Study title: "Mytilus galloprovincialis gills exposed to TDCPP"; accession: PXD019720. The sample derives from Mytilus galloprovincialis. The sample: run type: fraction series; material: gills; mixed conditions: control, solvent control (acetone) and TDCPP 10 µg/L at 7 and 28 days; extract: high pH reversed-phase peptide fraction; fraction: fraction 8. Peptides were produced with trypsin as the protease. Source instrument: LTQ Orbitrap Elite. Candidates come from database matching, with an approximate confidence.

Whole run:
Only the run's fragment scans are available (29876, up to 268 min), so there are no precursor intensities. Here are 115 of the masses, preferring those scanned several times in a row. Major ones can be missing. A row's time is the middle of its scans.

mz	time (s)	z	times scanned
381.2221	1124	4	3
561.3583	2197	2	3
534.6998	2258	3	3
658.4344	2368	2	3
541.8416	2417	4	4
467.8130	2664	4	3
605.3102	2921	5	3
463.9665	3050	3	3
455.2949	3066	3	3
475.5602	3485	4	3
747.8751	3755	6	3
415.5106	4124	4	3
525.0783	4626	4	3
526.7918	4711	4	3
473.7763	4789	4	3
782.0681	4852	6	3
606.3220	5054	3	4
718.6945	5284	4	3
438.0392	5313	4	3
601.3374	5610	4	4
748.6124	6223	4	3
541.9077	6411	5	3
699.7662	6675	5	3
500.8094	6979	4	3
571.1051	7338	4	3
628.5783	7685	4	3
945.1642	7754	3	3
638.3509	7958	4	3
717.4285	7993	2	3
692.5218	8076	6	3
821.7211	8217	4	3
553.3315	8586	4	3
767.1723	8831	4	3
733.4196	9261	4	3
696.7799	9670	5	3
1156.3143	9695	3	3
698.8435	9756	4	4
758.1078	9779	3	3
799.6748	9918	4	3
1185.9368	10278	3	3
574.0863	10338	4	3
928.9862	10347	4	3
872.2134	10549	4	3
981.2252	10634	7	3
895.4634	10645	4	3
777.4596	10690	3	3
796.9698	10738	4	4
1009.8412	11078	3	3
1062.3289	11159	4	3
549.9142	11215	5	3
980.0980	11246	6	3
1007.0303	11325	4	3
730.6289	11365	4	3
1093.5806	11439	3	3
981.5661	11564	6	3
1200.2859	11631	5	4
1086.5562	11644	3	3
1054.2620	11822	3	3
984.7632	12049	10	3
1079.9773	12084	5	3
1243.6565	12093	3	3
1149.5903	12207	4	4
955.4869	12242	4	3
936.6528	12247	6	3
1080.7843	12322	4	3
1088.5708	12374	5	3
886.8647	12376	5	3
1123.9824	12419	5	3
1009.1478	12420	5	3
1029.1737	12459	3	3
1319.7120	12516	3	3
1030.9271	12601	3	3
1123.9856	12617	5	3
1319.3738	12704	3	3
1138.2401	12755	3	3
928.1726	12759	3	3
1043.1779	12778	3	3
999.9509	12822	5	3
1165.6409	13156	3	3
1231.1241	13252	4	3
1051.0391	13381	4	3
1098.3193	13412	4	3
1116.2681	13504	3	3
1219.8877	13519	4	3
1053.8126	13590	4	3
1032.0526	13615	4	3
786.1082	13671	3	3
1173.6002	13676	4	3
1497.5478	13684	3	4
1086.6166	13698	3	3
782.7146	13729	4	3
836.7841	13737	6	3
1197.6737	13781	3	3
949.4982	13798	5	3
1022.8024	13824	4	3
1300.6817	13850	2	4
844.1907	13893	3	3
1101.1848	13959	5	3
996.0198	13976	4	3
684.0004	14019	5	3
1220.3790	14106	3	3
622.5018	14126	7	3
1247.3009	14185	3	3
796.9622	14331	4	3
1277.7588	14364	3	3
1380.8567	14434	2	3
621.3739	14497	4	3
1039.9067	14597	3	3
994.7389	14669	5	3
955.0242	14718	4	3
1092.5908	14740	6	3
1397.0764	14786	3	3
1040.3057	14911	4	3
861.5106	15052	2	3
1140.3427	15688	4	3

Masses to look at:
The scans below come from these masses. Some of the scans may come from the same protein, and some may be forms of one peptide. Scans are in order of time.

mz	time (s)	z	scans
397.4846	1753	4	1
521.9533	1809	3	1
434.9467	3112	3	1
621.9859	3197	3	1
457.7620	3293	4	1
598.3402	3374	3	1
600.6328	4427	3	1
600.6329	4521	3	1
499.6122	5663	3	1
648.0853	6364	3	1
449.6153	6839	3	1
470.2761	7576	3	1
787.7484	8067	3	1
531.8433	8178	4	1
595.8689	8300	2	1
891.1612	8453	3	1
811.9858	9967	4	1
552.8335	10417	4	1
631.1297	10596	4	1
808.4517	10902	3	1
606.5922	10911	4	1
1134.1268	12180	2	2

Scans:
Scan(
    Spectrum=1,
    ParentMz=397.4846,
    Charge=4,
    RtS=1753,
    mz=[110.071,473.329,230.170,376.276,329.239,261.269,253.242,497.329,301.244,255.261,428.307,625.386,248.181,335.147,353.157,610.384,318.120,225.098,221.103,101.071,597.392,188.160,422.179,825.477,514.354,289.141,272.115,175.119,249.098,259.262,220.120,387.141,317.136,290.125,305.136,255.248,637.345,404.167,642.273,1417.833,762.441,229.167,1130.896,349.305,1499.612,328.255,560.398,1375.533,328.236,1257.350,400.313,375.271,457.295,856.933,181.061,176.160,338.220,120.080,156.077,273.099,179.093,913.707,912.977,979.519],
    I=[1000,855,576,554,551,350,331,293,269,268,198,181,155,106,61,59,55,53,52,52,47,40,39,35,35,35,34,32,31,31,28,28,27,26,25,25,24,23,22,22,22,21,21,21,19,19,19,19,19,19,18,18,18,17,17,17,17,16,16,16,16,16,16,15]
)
Assigned peaks: 376.276 = y1 +K[+229.1629], 473.329 = y2 +P, 610.384 = y3 +H, 825.477 = y5 +SQ, 329.239 = b1 +[+229.1629]-V, 428.307 = b2 +V, 497.329 = b3 +S[-18.0106], 625.386 = b4 +Q, 762.441 = b5 +H, 301.244 = a1, 400.313 = a2, 597.392 = a4, 225.098 = int HS, 317.136 = int S[-18.0106]QH-H2O, 335.147 = int S[-18.0106]QH, 353.157 = int QHS, 422.179 = int S[-18.0106]QHS, 101.071 = Q immonium, 110.071 = H immonium, 230.170 = intact tag
Candidate: [+229.1629]-VVS[-18.0106]QHSQHPK[+229.1629] (0.90)

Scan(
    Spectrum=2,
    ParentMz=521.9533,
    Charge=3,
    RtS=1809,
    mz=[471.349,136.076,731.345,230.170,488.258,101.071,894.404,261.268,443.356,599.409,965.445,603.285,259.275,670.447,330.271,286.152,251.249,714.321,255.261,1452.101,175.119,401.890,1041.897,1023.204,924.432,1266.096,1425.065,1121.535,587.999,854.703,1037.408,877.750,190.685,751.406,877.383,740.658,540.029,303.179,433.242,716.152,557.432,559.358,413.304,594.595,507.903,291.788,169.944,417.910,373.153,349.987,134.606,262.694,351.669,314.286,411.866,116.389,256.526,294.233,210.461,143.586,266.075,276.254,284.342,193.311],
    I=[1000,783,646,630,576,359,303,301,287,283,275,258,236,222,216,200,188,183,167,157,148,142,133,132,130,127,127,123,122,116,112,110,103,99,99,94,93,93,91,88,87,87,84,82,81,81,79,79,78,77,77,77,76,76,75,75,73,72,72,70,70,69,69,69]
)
Assigned peaks: 175.119 = y1 +R, 303.179 = y2 +Q, 488.258 = y4 +GQ, 603.285 = y5 +D, 731.345 = y6 +Q, 894.404 = y7 +Y, 965.445 = y8 +A, 471.349 = b2 +K[+229.1629]L, 599.409 = b3 +Q, 670.447 = b4 +A, 286.152 = y2-NH3, 714.321 = y6-NH3, 877.383 = y7-NH3, 330.271 = a1, 443.356 = a2, 101.071 = Q immonium, 136.076 = Y immonium, 230.170 = intact tag
Candidate: K[+229.1629]LQAYQDGQQR (0.98)

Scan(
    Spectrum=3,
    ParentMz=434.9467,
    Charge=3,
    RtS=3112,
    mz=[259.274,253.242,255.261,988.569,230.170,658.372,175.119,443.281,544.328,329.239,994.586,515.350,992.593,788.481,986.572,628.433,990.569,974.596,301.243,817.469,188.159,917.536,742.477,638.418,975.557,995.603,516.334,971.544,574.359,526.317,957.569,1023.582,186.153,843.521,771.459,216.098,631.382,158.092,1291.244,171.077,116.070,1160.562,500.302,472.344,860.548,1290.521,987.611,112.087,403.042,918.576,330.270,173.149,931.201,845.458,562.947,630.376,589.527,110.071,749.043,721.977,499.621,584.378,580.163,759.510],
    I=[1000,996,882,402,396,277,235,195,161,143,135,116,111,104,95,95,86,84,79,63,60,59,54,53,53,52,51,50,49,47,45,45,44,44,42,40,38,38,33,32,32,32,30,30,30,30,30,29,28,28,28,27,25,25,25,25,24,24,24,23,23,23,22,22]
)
Assigned peaks: 175.119 = y1 +R, 759.510 = y4 +NLK[+229.1629], 860.548 = y5 +T, 974.596 = y6 +N, 329.239 = b1 +[+229.1629]-V, 443.281 = b2 +N, 544.328 = b3 +T, 658.372 = b4 +N, 771.459 = b5 +L, 158.092 = y1-NH3, 515.350 = y2-NH3, 628.433 = y3-NH3, 742.477 = y4-NH3, 843.521 = y5-NH3, 957.569 = y6-NH3, 526.317 = b3-H2O, 301.243 = a1, 516.334 = a3, 630.376 = a4, 112.087 = R-NH3 immonium, 230.170 = intact tag
Candidate: [+229.1629]-VNTNLK[+229.1629]R (0.99)

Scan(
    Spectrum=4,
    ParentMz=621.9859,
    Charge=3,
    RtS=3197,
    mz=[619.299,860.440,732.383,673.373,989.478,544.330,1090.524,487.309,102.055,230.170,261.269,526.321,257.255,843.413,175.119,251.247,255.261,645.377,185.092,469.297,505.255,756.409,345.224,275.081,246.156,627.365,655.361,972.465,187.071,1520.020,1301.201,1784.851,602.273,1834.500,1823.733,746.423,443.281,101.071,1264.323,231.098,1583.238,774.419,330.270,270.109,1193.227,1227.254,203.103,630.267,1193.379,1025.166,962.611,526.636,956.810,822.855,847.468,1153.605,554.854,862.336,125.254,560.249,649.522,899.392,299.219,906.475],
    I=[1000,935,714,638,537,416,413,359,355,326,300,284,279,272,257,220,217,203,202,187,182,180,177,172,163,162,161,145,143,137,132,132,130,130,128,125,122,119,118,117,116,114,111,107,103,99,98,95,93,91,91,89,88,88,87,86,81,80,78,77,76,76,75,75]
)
Assigned peaks: 175.119 = y1 +R, 246.156 = y2 +A, 345.224 = y3 +V, 505.255 = y4 +C[+57.0215], 619.299 = y5 +N, 732.383 = y6 +L, 860.440 = y7 +Q, 989.478 = y8 +E, 1090.524 = y9 +T, 487.309 = b2 +EK[+229.1629], 544.330 = b3 +G, 673.373 = b4 +E, 774.419 = b5 +T, 602.273 = y5-NH3, 843.413 = y7-NH3, 972.465 = y8-NH3, 469.297 = b2-H2O, 526.321 = b3-H2O, 655.361 = b4-H2O, 756.409 = b5-H2O, 102.055 = a1, 645.377 = a4, 746.423 = a5, 185.092 = int TT-H2O, 187.071 = int GE, 203.103 = int TT, 231.098 = int ET, 275.081 = int NC[+57.0215], 101.071 = Q immonium, 230.170 = intact tag
Candidate: EK[+229.1629]GETTEQLNC[+57.0215]VAR (0.99)

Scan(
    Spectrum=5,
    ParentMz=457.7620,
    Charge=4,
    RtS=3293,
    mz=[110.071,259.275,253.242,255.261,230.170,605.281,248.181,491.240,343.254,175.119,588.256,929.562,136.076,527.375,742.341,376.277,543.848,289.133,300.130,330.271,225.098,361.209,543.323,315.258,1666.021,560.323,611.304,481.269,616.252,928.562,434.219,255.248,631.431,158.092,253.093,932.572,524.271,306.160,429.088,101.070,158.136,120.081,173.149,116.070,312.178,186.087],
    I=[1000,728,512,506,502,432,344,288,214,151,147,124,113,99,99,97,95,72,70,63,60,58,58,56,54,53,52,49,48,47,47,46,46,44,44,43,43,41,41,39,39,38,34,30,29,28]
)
Assigned peaks: 175.119 = y1 +R, 306.160 = y2 +M, 434.219 = y3 +Q, 491.240 = y4 +G, 605.281 = y5 +N, 742.341 = y6 +H, 343.254 = b1 +[+229.1629]-L, 527.375 = b3 +IA, 543.848 = b6²⁺ +SK[+229.1629]D, 158.092 = y1-NH3, 289.133 = y2-NH3, 588.256 = y5-NH3, 315.258 = a1, 186.087 = int GQ, 225.098 = int DH-CO, 253.093 = int DH, 300.130 = int NGQ, 560.323 = int SK[+229.1629]D, 101.070 = Q immonium, 110.071 = H immonium, 230.170 = intact tag
Candidate: [+229.1629]-LIASK[+229.1629]DHNGQMR (0.99)

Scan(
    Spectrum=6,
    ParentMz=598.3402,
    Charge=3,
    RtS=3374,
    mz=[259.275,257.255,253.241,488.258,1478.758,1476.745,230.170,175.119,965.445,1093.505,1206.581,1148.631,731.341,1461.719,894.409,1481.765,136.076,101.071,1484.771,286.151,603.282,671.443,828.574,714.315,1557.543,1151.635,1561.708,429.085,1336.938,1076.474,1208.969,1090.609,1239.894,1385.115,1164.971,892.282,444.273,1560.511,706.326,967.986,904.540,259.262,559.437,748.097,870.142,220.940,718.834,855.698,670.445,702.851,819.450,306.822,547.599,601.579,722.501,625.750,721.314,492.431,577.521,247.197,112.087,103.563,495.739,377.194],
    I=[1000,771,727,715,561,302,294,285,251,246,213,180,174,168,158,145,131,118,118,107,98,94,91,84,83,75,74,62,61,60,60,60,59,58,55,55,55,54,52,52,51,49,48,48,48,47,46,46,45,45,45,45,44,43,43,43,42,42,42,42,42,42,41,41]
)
Against scan 2, the neutral mass is about 229.16 Da heavier. Recurring here: scan 2's y1, y4, y5, y6, y7 and y8. Shifted by that mass: that scan's b3 to 828.574.
Assigned peaks: 175.119 = y1 +R, 488.258 = y4 +GQQ, 603.282 = y5 +D, 731.341 = y6 +Q, 894.409 = y7 +Y, 965.445 = y8 +A, 1093.505 = y9 +Q, 1206.581 = y10 +L, 828.574 = b3 +[+229.1629]-K[+229.1629]LQ, 286.151 = y2-NH3, 714.315 = y6-NH3, 1076.474 = y9-NH3, 559.437 = a1, 101.071 = Q immonium, 112.087 = R-NH3 immonium, 136.076 = Y immonium, 230.170 = intact tag
Candidate: [+229.1629]-K[+229.1629]LQAYQDGQQR (0.99)

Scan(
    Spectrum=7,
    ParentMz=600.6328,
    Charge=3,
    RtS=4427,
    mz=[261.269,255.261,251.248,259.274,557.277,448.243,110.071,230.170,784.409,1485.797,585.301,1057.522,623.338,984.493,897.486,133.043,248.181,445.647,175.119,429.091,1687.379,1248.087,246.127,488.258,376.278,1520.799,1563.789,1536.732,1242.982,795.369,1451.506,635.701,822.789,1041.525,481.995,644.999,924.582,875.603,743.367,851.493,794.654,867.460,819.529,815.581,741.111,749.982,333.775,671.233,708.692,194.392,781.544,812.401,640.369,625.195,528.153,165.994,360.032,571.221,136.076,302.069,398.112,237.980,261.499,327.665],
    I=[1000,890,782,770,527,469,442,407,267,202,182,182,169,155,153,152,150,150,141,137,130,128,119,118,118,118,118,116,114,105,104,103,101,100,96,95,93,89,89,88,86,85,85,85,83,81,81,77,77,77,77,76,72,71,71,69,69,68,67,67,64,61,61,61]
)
Assigned peaks: 175.119 = y1 +R, 488.258 = y4 +ANQ, 557.277 = y5 +S[-18.0106], 784.409 = y7 +NL, 897.486 = y8 +L, 1057.522 = y9 +C[+57.0215], 448.243 = b2 +[+229.1629]-SM, 585.301 = b3 +H, 743.367 = b5 +SA, 327.665 = b4-H2O²⁺, 110.071 = H immonium, 133.043 = C(cam) immonium, 230.170 = intact tag
Candidate: [+229.1629]-SMHSAC[+57.0215]LNLS[-18.0106]ANQR (0.90)

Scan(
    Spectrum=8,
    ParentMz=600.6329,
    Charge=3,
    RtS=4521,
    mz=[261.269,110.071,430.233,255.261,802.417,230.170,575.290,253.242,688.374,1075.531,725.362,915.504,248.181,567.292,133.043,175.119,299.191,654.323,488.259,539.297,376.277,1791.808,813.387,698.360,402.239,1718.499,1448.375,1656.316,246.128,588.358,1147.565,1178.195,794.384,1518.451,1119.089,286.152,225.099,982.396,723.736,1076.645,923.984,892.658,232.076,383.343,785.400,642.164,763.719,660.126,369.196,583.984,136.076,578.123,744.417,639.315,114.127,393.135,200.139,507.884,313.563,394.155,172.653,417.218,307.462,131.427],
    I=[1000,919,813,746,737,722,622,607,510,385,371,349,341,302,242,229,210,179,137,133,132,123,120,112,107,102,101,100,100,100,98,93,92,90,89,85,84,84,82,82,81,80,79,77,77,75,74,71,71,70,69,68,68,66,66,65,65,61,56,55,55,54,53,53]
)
Assigned peaks: 175.119 = y1 +R, 417.218 = y3 +NQ, 488.259 = y4 +A, 575.290 = y5 +S, 688.374 = y6 +L, 802.417 = y7 +N, 915.504 = y8 +L, 1075.531 = y9 +C[+57.0215], 299.191 = b1 +[+229.1629]-S[-18.0106], 430.233 = b2 +M, 567.292 = b3 +H, 654.323 = b4 +S, 725.362 = b5 +A, 813.387 = b13²⁺, 286.152 = y2-NH3, 402.239 = a2, 539.297 = a3, 225.099 = int HS, 232.076 = int AC[+57.0215], 110.071 = H immonium, 133.043 = C(cam) immonium, 230.170 = intact tag
Candidate: [+229.1629]-S[-18.0106]MHSAC[+57.0215]LNLSANQR (0.90)

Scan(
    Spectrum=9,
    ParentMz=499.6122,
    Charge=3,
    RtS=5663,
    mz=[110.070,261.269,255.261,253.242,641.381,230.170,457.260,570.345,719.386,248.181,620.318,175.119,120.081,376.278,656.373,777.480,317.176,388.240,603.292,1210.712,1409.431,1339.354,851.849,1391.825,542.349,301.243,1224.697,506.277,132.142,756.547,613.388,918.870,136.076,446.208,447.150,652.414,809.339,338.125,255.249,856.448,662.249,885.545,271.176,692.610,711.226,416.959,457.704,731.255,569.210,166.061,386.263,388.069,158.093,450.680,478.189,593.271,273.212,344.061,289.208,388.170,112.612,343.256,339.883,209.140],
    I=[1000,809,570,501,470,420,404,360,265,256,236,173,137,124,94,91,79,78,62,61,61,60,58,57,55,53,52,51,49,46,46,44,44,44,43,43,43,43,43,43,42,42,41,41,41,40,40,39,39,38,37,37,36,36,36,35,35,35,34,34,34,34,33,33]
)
Assigned peaks: 175.119 = y1 +R, 506.277 = y4 +SML, 620.318 = y5 +N, 719.386 = y6 +V, 856.448 = y7 +H, 388.240 = b2 +[+229.1629]-SA, 457.260 = b3 +S[-18.0106], 570.345 = b4 +L, 641.381 = b5 +A, 158.093 = y1-NH3, 271.176 = y2-NH3, 603.292 = y5-NH3, 289.208 = a1, 542.349 = a4, 613.388 = a5, 446.208 = int NSML, 110.070 = H immonium, 230.170 = intact tag
Candidate: [+229.1629]-SAS[-18.0106]LAHVNSMLR (0.85); something unlisted (0.15)

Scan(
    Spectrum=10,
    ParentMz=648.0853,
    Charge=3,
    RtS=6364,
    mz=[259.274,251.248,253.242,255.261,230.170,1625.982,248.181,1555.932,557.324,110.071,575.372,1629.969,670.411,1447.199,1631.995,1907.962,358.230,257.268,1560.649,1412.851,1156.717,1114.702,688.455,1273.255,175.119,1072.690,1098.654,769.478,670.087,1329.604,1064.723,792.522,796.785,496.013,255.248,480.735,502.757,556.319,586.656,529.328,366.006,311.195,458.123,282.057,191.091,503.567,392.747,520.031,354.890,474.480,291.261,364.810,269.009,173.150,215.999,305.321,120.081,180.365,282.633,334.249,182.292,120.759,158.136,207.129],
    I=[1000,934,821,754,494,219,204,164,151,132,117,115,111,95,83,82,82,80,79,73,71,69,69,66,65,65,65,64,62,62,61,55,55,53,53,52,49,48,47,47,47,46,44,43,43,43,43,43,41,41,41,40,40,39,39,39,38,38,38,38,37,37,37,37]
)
Assigned peaks: 575.372 = y3 +QAK[+229.1629], 688.455 = y4 +L, 358.230 = b1 +[+229.1629]-Q, 557.324 = b3 +AQ, 670.411 = b4 +L, 769.478 = b5 +V, 529.328 = a3, 230.170 = intact tag
Candidate: [+229.1629]-QAQLVQK[+229.1629]LQAK[+229.1629] (0.90)

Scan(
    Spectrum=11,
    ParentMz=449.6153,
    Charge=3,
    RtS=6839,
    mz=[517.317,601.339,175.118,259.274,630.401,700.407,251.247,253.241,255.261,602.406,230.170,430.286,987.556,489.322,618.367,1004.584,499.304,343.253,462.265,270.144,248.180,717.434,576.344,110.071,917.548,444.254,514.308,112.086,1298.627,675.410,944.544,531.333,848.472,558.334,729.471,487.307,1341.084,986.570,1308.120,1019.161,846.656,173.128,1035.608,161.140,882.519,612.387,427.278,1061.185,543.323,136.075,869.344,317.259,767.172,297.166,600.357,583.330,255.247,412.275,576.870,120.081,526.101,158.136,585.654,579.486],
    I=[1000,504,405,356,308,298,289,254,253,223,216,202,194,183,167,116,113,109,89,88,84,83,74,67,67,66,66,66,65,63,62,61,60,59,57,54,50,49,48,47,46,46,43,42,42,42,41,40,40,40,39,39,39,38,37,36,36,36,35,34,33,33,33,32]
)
Assigned peaks: 175.118 = y1 +R, 531.333 = y4 +SLR, 618.367 = y5 +S, 717.434 = y6 +V, 917.548 = y8 +SI, 1004.584 = y9 +S, 343.253 = b1 +[+229.1629]-L, 430.286 = b2 +S, 517.317 = b3 +S, 630.401 = b4 +I, 729.471 = b5 +V, 427.278 = y3-NH3, 514.308 = y4-NH3, 600.357 = y5-H2O, 601.339 = y5-NH3, 700.407 = y6-NH3, 986.570 = y9-H2O, 987.556 = y9-NH3, 412.275 = b2-H2O, 499.304 = b3-H2O, 612.387 = b4-H2O, 489.322 = a3, 602.406 = a4, 444.254 = int SSLR, 112.086 = R-NH3 immonium, 230.170 = intact tag
Candidate: [+229.1629]-LSSIVSSLRR (0.99)

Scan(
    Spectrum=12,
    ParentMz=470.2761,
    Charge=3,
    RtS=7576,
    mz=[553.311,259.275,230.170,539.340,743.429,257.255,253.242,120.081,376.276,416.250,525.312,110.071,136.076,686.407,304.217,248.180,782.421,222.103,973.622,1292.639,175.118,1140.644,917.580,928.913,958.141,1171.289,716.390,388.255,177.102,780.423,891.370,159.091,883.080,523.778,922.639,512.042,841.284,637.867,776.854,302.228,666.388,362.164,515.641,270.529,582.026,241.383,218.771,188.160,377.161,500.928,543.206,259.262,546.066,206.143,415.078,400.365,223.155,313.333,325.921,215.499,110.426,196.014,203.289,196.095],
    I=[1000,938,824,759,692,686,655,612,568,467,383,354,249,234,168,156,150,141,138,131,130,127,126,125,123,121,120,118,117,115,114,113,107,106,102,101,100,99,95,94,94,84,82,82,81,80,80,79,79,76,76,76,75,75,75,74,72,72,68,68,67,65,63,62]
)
Assigned peaks: 376.276 = y1 +K[+229.1629], 539.340 = y2 +Y, 686.407 = y3 +F, 743.429 = y4 +G, 416.250 = b1 +[+229.1629]-W, 553.311 = b2 +H, 666.388 = b3 +L, 388.255 = a1, 525.312 = a2, 110.071 = H immonium, 120.081 = F immonium, 136.076 = Y immonium, 159.091 = W immonium, 230.170 = intact tag
Candidate: [+229.1629]-WHLGFYK[+229.1629] (0.99)

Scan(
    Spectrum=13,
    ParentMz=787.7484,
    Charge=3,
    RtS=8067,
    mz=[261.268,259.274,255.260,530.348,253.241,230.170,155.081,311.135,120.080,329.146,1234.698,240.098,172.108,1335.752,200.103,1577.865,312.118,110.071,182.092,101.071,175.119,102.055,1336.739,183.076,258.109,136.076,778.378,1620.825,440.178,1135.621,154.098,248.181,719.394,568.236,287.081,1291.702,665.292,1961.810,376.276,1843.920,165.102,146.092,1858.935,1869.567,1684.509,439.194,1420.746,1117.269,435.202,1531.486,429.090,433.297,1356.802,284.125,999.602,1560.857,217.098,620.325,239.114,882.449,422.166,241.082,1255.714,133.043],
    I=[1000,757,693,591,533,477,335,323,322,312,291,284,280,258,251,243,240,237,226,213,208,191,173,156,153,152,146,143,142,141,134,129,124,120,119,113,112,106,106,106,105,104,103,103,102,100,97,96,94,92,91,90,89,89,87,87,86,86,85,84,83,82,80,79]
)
Assigned peaks: 175.119 = y1 +R, 435.202 = y3 +ME, 665.292 = y5 +TE, 778.378 = y6 +L, 1135.621 = y7 +K[+229.1629], 1234.698 = y8 +V, 1335.752 = y9 +T, 1577.865 = y11 +EL, 200.103 = b2 +QA, 329.146 = b3 +E, 1560.857 = y11-NH3, 182.092 = b2-H2O, 183.076 = b2-NH3, 311.135 = b3-H2O, 312.118 = b3-NH3, 439.194 = b4-H2O, 440.178 = b4-NH3, 568.236 = b5-NH3, 101.071 = a1, 172.108 = a2, 102.055 = E immonium, 230.170 = intact tag
Candidate: QAEQQAQELTVK[+229.1629]LTEMER (0.99)

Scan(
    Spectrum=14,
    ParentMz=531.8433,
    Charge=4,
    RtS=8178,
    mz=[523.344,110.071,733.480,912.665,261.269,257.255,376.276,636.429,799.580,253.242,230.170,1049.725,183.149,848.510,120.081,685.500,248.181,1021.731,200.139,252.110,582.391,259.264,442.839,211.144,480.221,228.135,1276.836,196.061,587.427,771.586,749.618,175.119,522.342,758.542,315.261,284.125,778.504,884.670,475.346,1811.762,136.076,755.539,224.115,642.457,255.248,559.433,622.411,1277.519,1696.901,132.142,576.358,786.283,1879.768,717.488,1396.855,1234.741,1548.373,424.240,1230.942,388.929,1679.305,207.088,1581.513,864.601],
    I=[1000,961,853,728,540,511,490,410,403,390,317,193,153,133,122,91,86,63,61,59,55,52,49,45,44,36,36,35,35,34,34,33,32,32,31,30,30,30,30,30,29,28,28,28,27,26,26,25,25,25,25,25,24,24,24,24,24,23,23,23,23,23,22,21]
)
Assigned peaks: 376.276 = y1 +K[+229.1629], 523.344 = y2 +F, 636.429 = y3 +L, 733.480 = y4 +P, 848.510 = y5 +D, 587.427 = b1 +[+229.1629]-K[+229.1629], 799.580 = b3 +VL, 912.665 = b4 +L, 1049.725 = b5 +H, 582.391 = b6²⁺ +N, 559.433 = a1, 771.586 = a3, 884.670 = a4, 1021.731 = a5, 183.149 = int PL-CO, 200.139 = int NI-CO, 211.144 = int PL, 224.115 = int HN-CO, 228.135 = int NI, 252.110 = int HN, 480.221 = int HNID, 110.071 = H immonium, 120.081 = F immonium, 230.170 = intact tag
Candidate: [+229.1629]-K[+229.1629]VLLHNIDPLFK[+229.1629] (0.99)

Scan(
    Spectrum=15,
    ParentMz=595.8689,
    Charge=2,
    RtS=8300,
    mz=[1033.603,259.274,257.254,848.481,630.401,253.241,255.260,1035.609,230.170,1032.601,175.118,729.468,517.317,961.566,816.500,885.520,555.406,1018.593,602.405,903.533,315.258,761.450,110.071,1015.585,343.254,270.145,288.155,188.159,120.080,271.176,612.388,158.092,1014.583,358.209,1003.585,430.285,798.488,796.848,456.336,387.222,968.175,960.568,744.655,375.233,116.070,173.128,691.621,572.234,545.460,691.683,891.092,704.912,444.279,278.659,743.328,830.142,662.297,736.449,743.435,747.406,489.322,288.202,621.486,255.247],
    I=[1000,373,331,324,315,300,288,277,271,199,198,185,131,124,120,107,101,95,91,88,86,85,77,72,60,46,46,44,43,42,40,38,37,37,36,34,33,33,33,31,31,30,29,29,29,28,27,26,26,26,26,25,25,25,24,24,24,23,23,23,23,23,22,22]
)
Relative to scan 11, this peptide measures about 156.10 Da lighter. The peaks in common include scan 11's b1, b2, b3, b4, b5 and y1. Moved by the same mass: that scan's y4 to 375.233 (y3 here), y8 to 761.450 (y7 here), y9 to 848.481 (y8 here).
Assigned peaks: 175.118 = y1 +R, 288.202 = y2 +L, 375.233 = y3 +S, 761.450 = y7, 848.481 = y8 +S, 343.254 = b1 +[+229.1629]-L, 430.285 = b2 +S, 517.317 = b3 +S, 630.401 = b4 +I, 729.468 = b5 +V, 816.500 = b6 +S, 903.533 = b7 +S, 158.092 = y1-NH3, 271.176 = y2-NH3, 358.209 = y3-NH3, 743.435 = y7-H2O, 612.388 = b4-H2O, 798.488 = b6-H2O, 885.520 = b7-H2O, 315.258 = a1, 489.322 = a3, 602.405 = a4, 270.145 = int SSI-H2O, 288.155 = int SSI, 387.222 = int SSIV, 230.170 = intact tag
Candidate: [+229.1629]-LSSIVSSLR (0.99)

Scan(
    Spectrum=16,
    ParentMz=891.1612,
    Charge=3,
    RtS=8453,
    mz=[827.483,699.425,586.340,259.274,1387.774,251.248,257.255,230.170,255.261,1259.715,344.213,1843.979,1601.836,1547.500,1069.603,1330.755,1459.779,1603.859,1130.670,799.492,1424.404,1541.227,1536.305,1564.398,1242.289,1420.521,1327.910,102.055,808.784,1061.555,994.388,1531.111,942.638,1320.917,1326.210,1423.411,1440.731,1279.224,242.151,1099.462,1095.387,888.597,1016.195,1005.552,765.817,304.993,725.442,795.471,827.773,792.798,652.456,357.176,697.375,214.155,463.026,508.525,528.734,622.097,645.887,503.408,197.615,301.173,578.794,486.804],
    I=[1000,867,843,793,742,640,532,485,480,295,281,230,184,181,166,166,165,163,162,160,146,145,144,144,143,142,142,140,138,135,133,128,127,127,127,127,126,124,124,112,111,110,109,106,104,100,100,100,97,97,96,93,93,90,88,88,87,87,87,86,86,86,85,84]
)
Assigned peaks: 1130.670 = y7, 1259.715 = y8 +E, 1330.755 = y9 +A, 1387.774 = y10 +G, 344.213 = b1 +[+229.1629]-N, 586.340 = b3 +LE, 699.425 = b4 +I, 827.483 = b5 +Q, 1069.603 = b7 +LE, 799.492 = a5, 357.176 = int LEN, 102.055 = E immonium, 230.170 = intact tag
Candidate: [+229.1629]-NLEIQLENTGAENEELK[+229.1629]LR (0.99)

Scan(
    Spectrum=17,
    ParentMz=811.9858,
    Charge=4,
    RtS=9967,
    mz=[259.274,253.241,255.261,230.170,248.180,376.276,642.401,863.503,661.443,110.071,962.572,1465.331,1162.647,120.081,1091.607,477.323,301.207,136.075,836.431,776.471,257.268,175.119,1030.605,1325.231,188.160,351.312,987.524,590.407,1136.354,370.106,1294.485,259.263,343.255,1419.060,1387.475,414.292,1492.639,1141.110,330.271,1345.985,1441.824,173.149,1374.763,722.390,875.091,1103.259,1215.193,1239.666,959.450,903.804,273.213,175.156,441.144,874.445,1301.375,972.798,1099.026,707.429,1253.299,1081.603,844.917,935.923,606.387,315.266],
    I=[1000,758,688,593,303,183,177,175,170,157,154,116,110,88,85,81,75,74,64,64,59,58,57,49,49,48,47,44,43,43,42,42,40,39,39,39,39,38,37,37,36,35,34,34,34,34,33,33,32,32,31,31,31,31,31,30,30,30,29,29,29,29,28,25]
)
Assigned peaks: 376.276 = y1 +K[+229.1629], 477.323 = y2 +T, 590.407 = y3 +L, 661.443 = y4 +A, 776.471 = y5 +D, 863.503 = y6 +S, 962.572 = y7 +V, 1091.607 = y8 +E, 1162.647 = y9 +A, 301.207 = b1 +[+229.1629]-A, 414.292 = b2 +L, 642.401 = b4 +LD, 273.213 = a1, 230.170 = intact tag
Candidate: [+229.1629]-ALLDK[+229.1629]EVLEQQK[+229.1629]AEVSDALTK[+229.1629] (0.99)

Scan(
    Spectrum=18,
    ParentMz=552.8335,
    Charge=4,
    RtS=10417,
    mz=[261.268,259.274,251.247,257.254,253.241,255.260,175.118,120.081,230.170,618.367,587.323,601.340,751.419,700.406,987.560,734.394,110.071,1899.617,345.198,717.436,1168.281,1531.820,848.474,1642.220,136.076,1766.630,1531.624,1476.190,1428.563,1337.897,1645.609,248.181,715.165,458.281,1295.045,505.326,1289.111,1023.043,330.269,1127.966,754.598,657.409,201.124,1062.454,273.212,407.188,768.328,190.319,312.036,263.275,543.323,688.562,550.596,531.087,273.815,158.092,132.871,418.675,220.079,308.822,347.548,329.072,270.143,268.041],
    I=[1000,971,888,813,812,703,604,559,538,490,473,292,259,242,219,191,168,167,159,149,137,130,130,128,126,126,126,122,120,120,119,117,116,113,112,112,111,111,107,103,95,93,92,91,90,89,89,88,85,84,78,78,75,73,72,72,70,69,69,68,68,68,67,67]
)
Relative to scan 11, the neutral mass is about 861.48 Da heavier. The peaks in common include scan 11's y1, y5 and y6.
Assigned peaks: 175.118 = y1 +R, 618.367 = y5, 717.436 = y6 +V, 345.198 = b1 +[+229.1629]-D, 458.281 = b2 +I, 587.323 = b3 +E, 734.394 = b4 +F, 158.092 = y1-NH3, 601.340 = y5-NH3, 700.406 = y6-NH3, 987.560 = y9-NH3, 120.081 = F immonium, 230.170 = intact tag
Candidate: [+229.1629]-DIEFK[+229.1629]LSSIVSSLRR (0.99)

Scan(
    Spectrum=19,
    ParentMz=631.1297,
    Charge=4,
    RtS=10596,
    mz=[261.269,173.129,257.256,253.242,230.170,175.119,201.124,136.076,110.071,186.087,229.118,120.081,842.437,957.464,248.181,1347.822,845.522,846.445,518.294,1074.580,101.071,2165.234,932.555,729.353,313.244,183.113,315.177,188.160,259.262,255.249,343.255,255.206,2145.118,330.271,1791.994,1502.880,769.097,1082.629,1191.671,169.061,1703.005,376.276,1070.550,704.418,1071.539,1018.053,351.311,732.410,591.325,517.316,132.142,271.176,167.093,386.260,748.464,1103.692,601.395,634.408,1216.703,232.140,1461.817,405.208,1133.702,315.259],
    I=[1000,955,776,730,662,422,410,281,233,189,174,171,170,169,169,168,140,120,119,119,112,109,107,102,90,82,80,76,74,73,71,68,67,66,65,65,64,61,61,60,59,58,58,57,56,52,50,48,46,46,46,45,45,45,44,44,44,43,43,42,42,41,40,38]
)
Assigned peaks: 175.119 = y1 +R, 591.325 = y5, 704.418 = y6 +L, 1502.880 = y11, 201.124 = b2 +TV, 271.176 = y2-NH3, 183.113 = b2-H2O, 173.129 = a2, 634.408 = int LYK[+229.1629], 101.071 = Q immonium, 136.076 = Y immonium, 230.170 = intact tag
Candidate: TVGQLYK[+229.1629]EQLAK[+229.1629]LMATLR (0.70); something unlisted (0.30)

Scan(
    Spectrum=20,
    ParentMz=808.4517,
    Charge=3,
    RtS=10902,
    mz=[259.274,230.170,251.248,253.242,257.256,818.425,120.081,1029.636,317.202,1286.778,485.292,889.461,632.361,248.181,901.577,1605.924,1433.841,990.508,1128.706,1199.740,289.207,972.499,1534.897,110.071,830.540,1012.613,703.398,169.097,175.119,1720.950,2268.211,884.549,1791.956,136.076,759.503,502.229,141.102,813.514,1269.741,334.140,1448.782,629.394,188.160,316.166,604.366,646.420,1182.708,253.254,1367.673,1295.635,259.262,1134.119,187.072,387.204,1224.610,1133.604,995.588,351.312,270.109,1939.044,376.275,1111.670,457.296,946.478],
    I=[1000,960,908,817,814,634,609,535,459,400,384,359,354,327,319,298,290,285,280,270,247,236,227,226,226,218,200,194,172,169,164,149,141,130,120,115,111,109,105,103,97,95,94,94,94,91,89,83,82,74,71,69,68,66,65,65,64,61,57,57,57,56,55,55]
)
Assigned peaks: 175.119 = y1 +R, 646.420 = y3 +NK[+229.1629], 759.503 = y4 +L, 830.540 = y5 +A, 901.577 = y6 +A, 1029.636 = y7 +Q, 1128.706 = y8 +V, 1199.740 = y9 +A, 1286.778 = y10 +S, 1433.841 = y11 +F, 1534.897 = y12 +T, 1605.924 = y13 +A, 1720.950 = y14 +D, 1939.044 = y16 +FA, 317.202 = b1 +[+229.1629]-S, 485.292 = b3 +PA, 632.361 = b4 +F, 703.398 = b5 +A, 818.425 = b6 +D, 889.461 = b7 +A, 990.508 = b8 +T, 1224.610 = b10 +FS, 1295.635 = b11 +A, 629.394 = y3-NH3, 813.514 = y5-NH3, 884.549 = y6-NH3, 1012.613 = y7-NH3, 1111.670 = y8-NH3, 1182.708 = y9-NH3, 1269.741 = y10-NH3, 972.499 = b8-H2O, 289.207 = a1, 457.296 = a3, 604.366 = a4, 141.102 = int PA-CO, 169.097 = int PA, 187.072 = int AD, 316.166 = int PAF, 334.140 = int FAD, 387.204 = int PAFA, 502.229 = int PAFAD, 120.081 = F immonium, 230.170 = intact tag
Candidate: [+229.1629]-SPAFADATFSAVQAALNK[+229.1629]R (0.99)

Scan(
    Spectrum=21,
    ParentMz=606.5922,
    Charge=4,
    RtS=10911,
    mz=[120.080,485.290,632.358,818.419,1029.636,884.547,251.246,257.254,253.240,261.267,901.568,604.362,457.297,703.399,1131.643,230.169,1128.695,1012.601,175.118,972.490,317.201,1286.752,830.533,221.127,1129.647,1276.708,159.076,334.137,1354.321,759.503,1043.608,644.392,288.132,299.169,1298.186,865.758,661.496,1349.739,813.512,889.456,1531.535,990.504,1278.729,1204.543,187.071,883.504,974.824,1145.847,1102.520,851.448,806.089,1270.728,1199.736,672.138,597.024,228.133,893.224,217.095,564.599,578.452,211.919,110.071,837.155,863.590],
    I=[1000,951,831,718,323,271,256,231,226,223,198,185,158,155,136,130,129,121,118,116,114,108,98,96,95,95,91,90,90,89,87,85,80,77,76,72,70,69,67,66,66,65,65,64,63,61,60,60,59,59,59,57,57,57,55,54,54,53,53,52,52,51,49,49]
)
Same neutral mass as scan 20, in a different charge state and at about the same time. Shared peaks include scan 20's b8, y1, y4, y5, y6, y7, y8 and y9.
Assigned peaks: 175.118 = y1 +R, 759.503 = y4 +LNK[+229.1629], 830.533 = y5 +A, 901.568 = y6 +A, 1029.636 = y7 +Q, 1128.695 = y8 +V, 1199.736 = y9 +A, 317.201 = b1 +[+229.1629]-S, 485.290 = b3 +PA, 632.358 = b4 +F, 703.399 = b5 +A, 818.419 = b6 +D, 889.456 = b7 +A, 990.504 = b8 +T, 813.512 = y5-NH3, 884.547 = y6-NH3, 1012.601 = y7-NH3, 972.490 = b8-H2O, 457.297 = a3, 604.362 = a4, 159.076 = int SA, 187.071 = int AD, 228.133 = int VQ, 299.169 = int AVQ, 334.137 = int FAD, 120.080 = F immonium, 230.169 = intact tag
Candidate: [+229.1629]-SPAFADATFSAVQAALNK[+229.1629]R (0.99)

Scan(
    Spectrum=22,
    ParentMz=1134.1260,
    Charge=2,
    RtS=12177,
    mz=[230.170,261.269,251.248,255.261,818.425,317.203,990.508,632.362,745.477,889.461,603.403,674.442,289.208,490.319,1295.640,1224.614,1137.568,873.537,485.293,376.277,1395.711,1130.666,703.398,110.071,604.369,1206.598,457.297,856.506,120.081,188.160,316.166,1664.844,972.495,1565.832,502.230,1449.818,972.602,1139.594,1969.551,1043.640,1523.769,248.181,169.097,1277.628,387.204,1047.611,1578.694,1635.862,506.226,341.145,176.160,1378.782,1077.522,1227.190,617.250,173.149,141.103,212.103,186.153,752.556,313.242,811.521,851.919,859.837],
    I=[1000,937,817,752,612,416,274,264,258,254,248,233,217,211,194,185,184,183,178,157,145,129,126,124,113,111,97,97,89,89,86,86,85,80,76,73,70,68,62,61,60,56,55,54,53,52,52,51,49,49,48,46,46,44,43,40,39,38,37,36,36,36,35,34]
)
Relative to scan 20, this peptide measures about 156.10 Da lighter. Recurring here: that scan's b3, b4, b5, b6, b7, b8, b10 and b11. Moved by the same mass: that scan's y3 to 490.319 (y2 here), y4 to 603.403 (y3 here), y5 to 674.442 (y4 here), y6 to 745.477 (y5 here), y7 to 873.537 (y6 here).
Assigned peaks: 376.277 = y1 +K[+229.1629], 490.319 = y2 +N, 603.403 = y3 +L, 674.442 = y4 +A, 745.477 = y5 +A, 873.537 = y6 +Q, 972.602 = y7 +V, 1043.640 = y8 +A, 1130.666 = y9 +S, 1378.782 = y11 +TF, 1449.818 = y12 +A, 317.203 = b1 +[+229.1629]-S, 485.293 = b3 +PA, 632.362 = b4 +F, 703.398 = b5 +A, 818.425 = b6 +D, 889.461 = b7 +A, 990.508 = b8 +T, 1137.568 = b9 +F, 1224.614 = b10 +S, 1295.640 = b11 +A, 1664.844 = b15, 856.506 = y6-NH3, 972.495 = b8-H2O, 1206.598 = b10-H2O, 1277.628 = b11-H2O, 289.208 = a1, 457.297 = a3, 604.369 = a4, 141.103 = int PA-CO, 169.097 = int PA, 316.166 = int PAF, 387.204 = int PAFA, 502.230 = int PAFAD, 120.081 = F immonium, 230.170 = intact tag
Candidate: [+229.1629]-SPAFADATFSAVQAALNK[+229.1629] (0.99)

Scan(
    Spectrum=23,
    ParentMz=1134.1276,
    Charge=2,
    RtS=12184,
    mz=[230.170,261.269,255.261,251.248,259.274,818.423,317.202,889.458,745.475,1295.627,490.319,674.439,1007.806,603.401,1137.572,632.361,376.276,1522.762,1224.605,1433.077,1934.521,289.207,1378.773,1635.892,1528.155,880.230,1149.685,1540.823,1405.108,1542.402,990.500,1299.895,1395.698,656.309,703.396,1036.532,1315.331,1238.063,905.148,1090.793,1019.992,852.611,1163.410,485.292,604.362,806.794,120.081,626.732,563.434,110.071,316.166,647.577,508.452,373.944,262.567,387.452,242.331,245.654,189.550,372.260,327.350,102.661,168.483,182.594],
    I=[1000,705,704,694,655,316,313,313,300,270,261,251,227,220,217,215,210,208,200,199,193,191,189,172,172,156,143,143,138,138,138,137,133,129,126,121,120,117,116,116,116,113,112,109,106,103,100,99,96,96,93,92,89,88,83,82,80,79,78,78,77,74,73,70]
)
Same precursor as scan 22 and at about the same time. Recurring here: that scan's b10, b11, y1, y2, y3, y4, y5 and y11.
Assigned peaks: 376.276 = y1 +K[+229.1629], 490.319 = y2 +N, 603.401 = y3 +L, 674.439 = y4 +A, 745.475 = y5 +A, 1378.773 = y11, 1635.892 = y14 +ADA, 317.202 = b1 +[+229.1629]-S, 485.292 = b3 +PA, 632.361 = b4 +F, 703.396 = b5 +A, 818.423 = b6 +D, 889.458 = b7 +A, 990.500 = b8 +T, 1137.572 = b9 +F, 1224.605 = b10 +S, 1295.627 = b11 +A, 1522.762 = b13 +VQ, 289.207 = a1, 604.362 = a4, 316.166 = int PAF, 120.081 = F immonium, 230.170 = intact tag
Candidate: [+229.1629]-SPAFADATFSAVQAALNK[+229.1629] (0.99)

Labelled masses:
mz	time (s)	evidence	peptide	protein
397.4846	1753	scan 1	[+229.1629]-VVS[-18.0106]QHSQHPK[+229.1629]	Myosin heavy chain (A0A8B6EPW8)
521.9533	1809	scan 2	K[+229.1629]LQAYQDGQQR	Rootletin (A0A8B6DTX0)
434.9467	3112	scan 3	[+229.1629]-VNTNLK[+229.1629]R	Rootletin (A0A8B6DTX0)
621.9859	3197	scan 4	EK[+229.1629]GETTEQLNC[+57.0215]VAR	Rootletin (A0A8B6DTX0)
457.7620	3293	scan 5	[+229.1629]-LIASK[+229.1629]DHNGQMR	Rootletin (A0A8B6DTX0)
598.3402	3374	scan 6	[+229.1629]-K[+229.1629]LQAYQDGQQR	Rootletin (A0A8B6DTX0)
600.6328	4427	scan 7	[+229.1629]-SMHSAC[+57.0215]LNLS[-18.0106]ANQR	Rootletin (A0A8B6DTX0)
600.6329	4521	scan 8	[+229.1629]-S[-18.0106]MHSAC[+57.0215]LNLSANQR	Rootletin (A0A8B6DTX0)
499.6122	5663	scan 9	[+229.1629]-SAS[-18.0106]LAHVNSMLR	Rootletin (A0A8B6DTX0)
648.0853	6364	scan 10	[+229.1629]-QAQLVQK[+229.1629]LQAK[+229.1629]	Rootletin (A0A8B6DTX0)
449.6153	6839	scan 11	[+229.1629]-LSSIVSSLRR	Rootletin (A0A8B6DTX0)
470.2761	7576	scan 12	[+229.1629]-WHLGFYK[+229.1629]	Arylsulfatase B (A0A8B6HDV2)
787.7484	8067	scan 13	QAEQQAQELTVK[+229.1629]LTEMER	Myosin heavy chain (A0A8B6EPW8)
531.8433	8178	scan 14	[+229.1629]-K[+229.1629]VLLHNIDPLFK[+229.1629]	Arylsulfatase B (A0A8B6HDV2)
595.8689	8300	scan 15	[+229.1629]-LSSIVSSLR	Rootletin (A0A8B6DTX0)
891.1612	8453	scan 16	[+229.1629]-NLEIQLENTGAENEELK[+229.1629]LR	Rootletin (A0A8B6DTX0)
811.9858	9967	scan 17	[+229.1629]-ALLDK[+229.1629]EVLEQQK[+229.1629]AEVSDALTK[+229.1629]	Rootletin (A0A8B6DTX0)
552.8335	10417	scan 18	[+229.1629]-DIEFK[+229.1629]LSSIVSSLRR	Rootletin (A0A8B6DTX0)
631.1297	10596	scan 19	TVGQLYK[+229.1629]EQLAK[+229.1629]LMATLR (uncertain)	Myosin heavy chain (A0A8B6EPW8), if the peptide is right
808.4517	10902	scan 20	[+229.1629]-SPAFADATFSAVQAALNK[+229.1629]R	Rootletin (A0A8B6DTX0)
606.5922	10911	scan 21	[+229.1629]-SPAFADATFSAVQAALNK[+229.1629]R	Rootletin (A0A8B6DTX0)
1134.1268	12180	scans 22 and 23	[+229.1629]-SPAFADATFSAVQAALNK[+229.1629]	Rootletin (A0A8B6DTX0)

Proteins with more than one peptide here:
- Scans 1 and 13: 2 peptides of Myosin heavy chain (MGAL_10B062845, A0A8B6EPW8). These scans cover residues 83-92 and 781-798 of its 1489 residues. Scan 19 may belong here too.
- Scans 2, 3, 4, 5, 6, 7, 8, 9, 10, 11, 15, 16, 17, 18, 20, 21, 22 and 23: 14 peptides of Rootletin (MGAL_10B030738, A0A8B6DTX0). These scans cover residues 182-203, 267-278, 372-385, 552-570, 581-592, 731-751, 867-880, 899-905, 1425-1443 and 1467-1481 of its 1630 residues.
- Scans 12 and 14: 2 peptides of Arylsulfatase B (MGAL_10B003048, A0A8B6HDV2). These scans cover residues 116-122 and 352-363 of its 482 residues.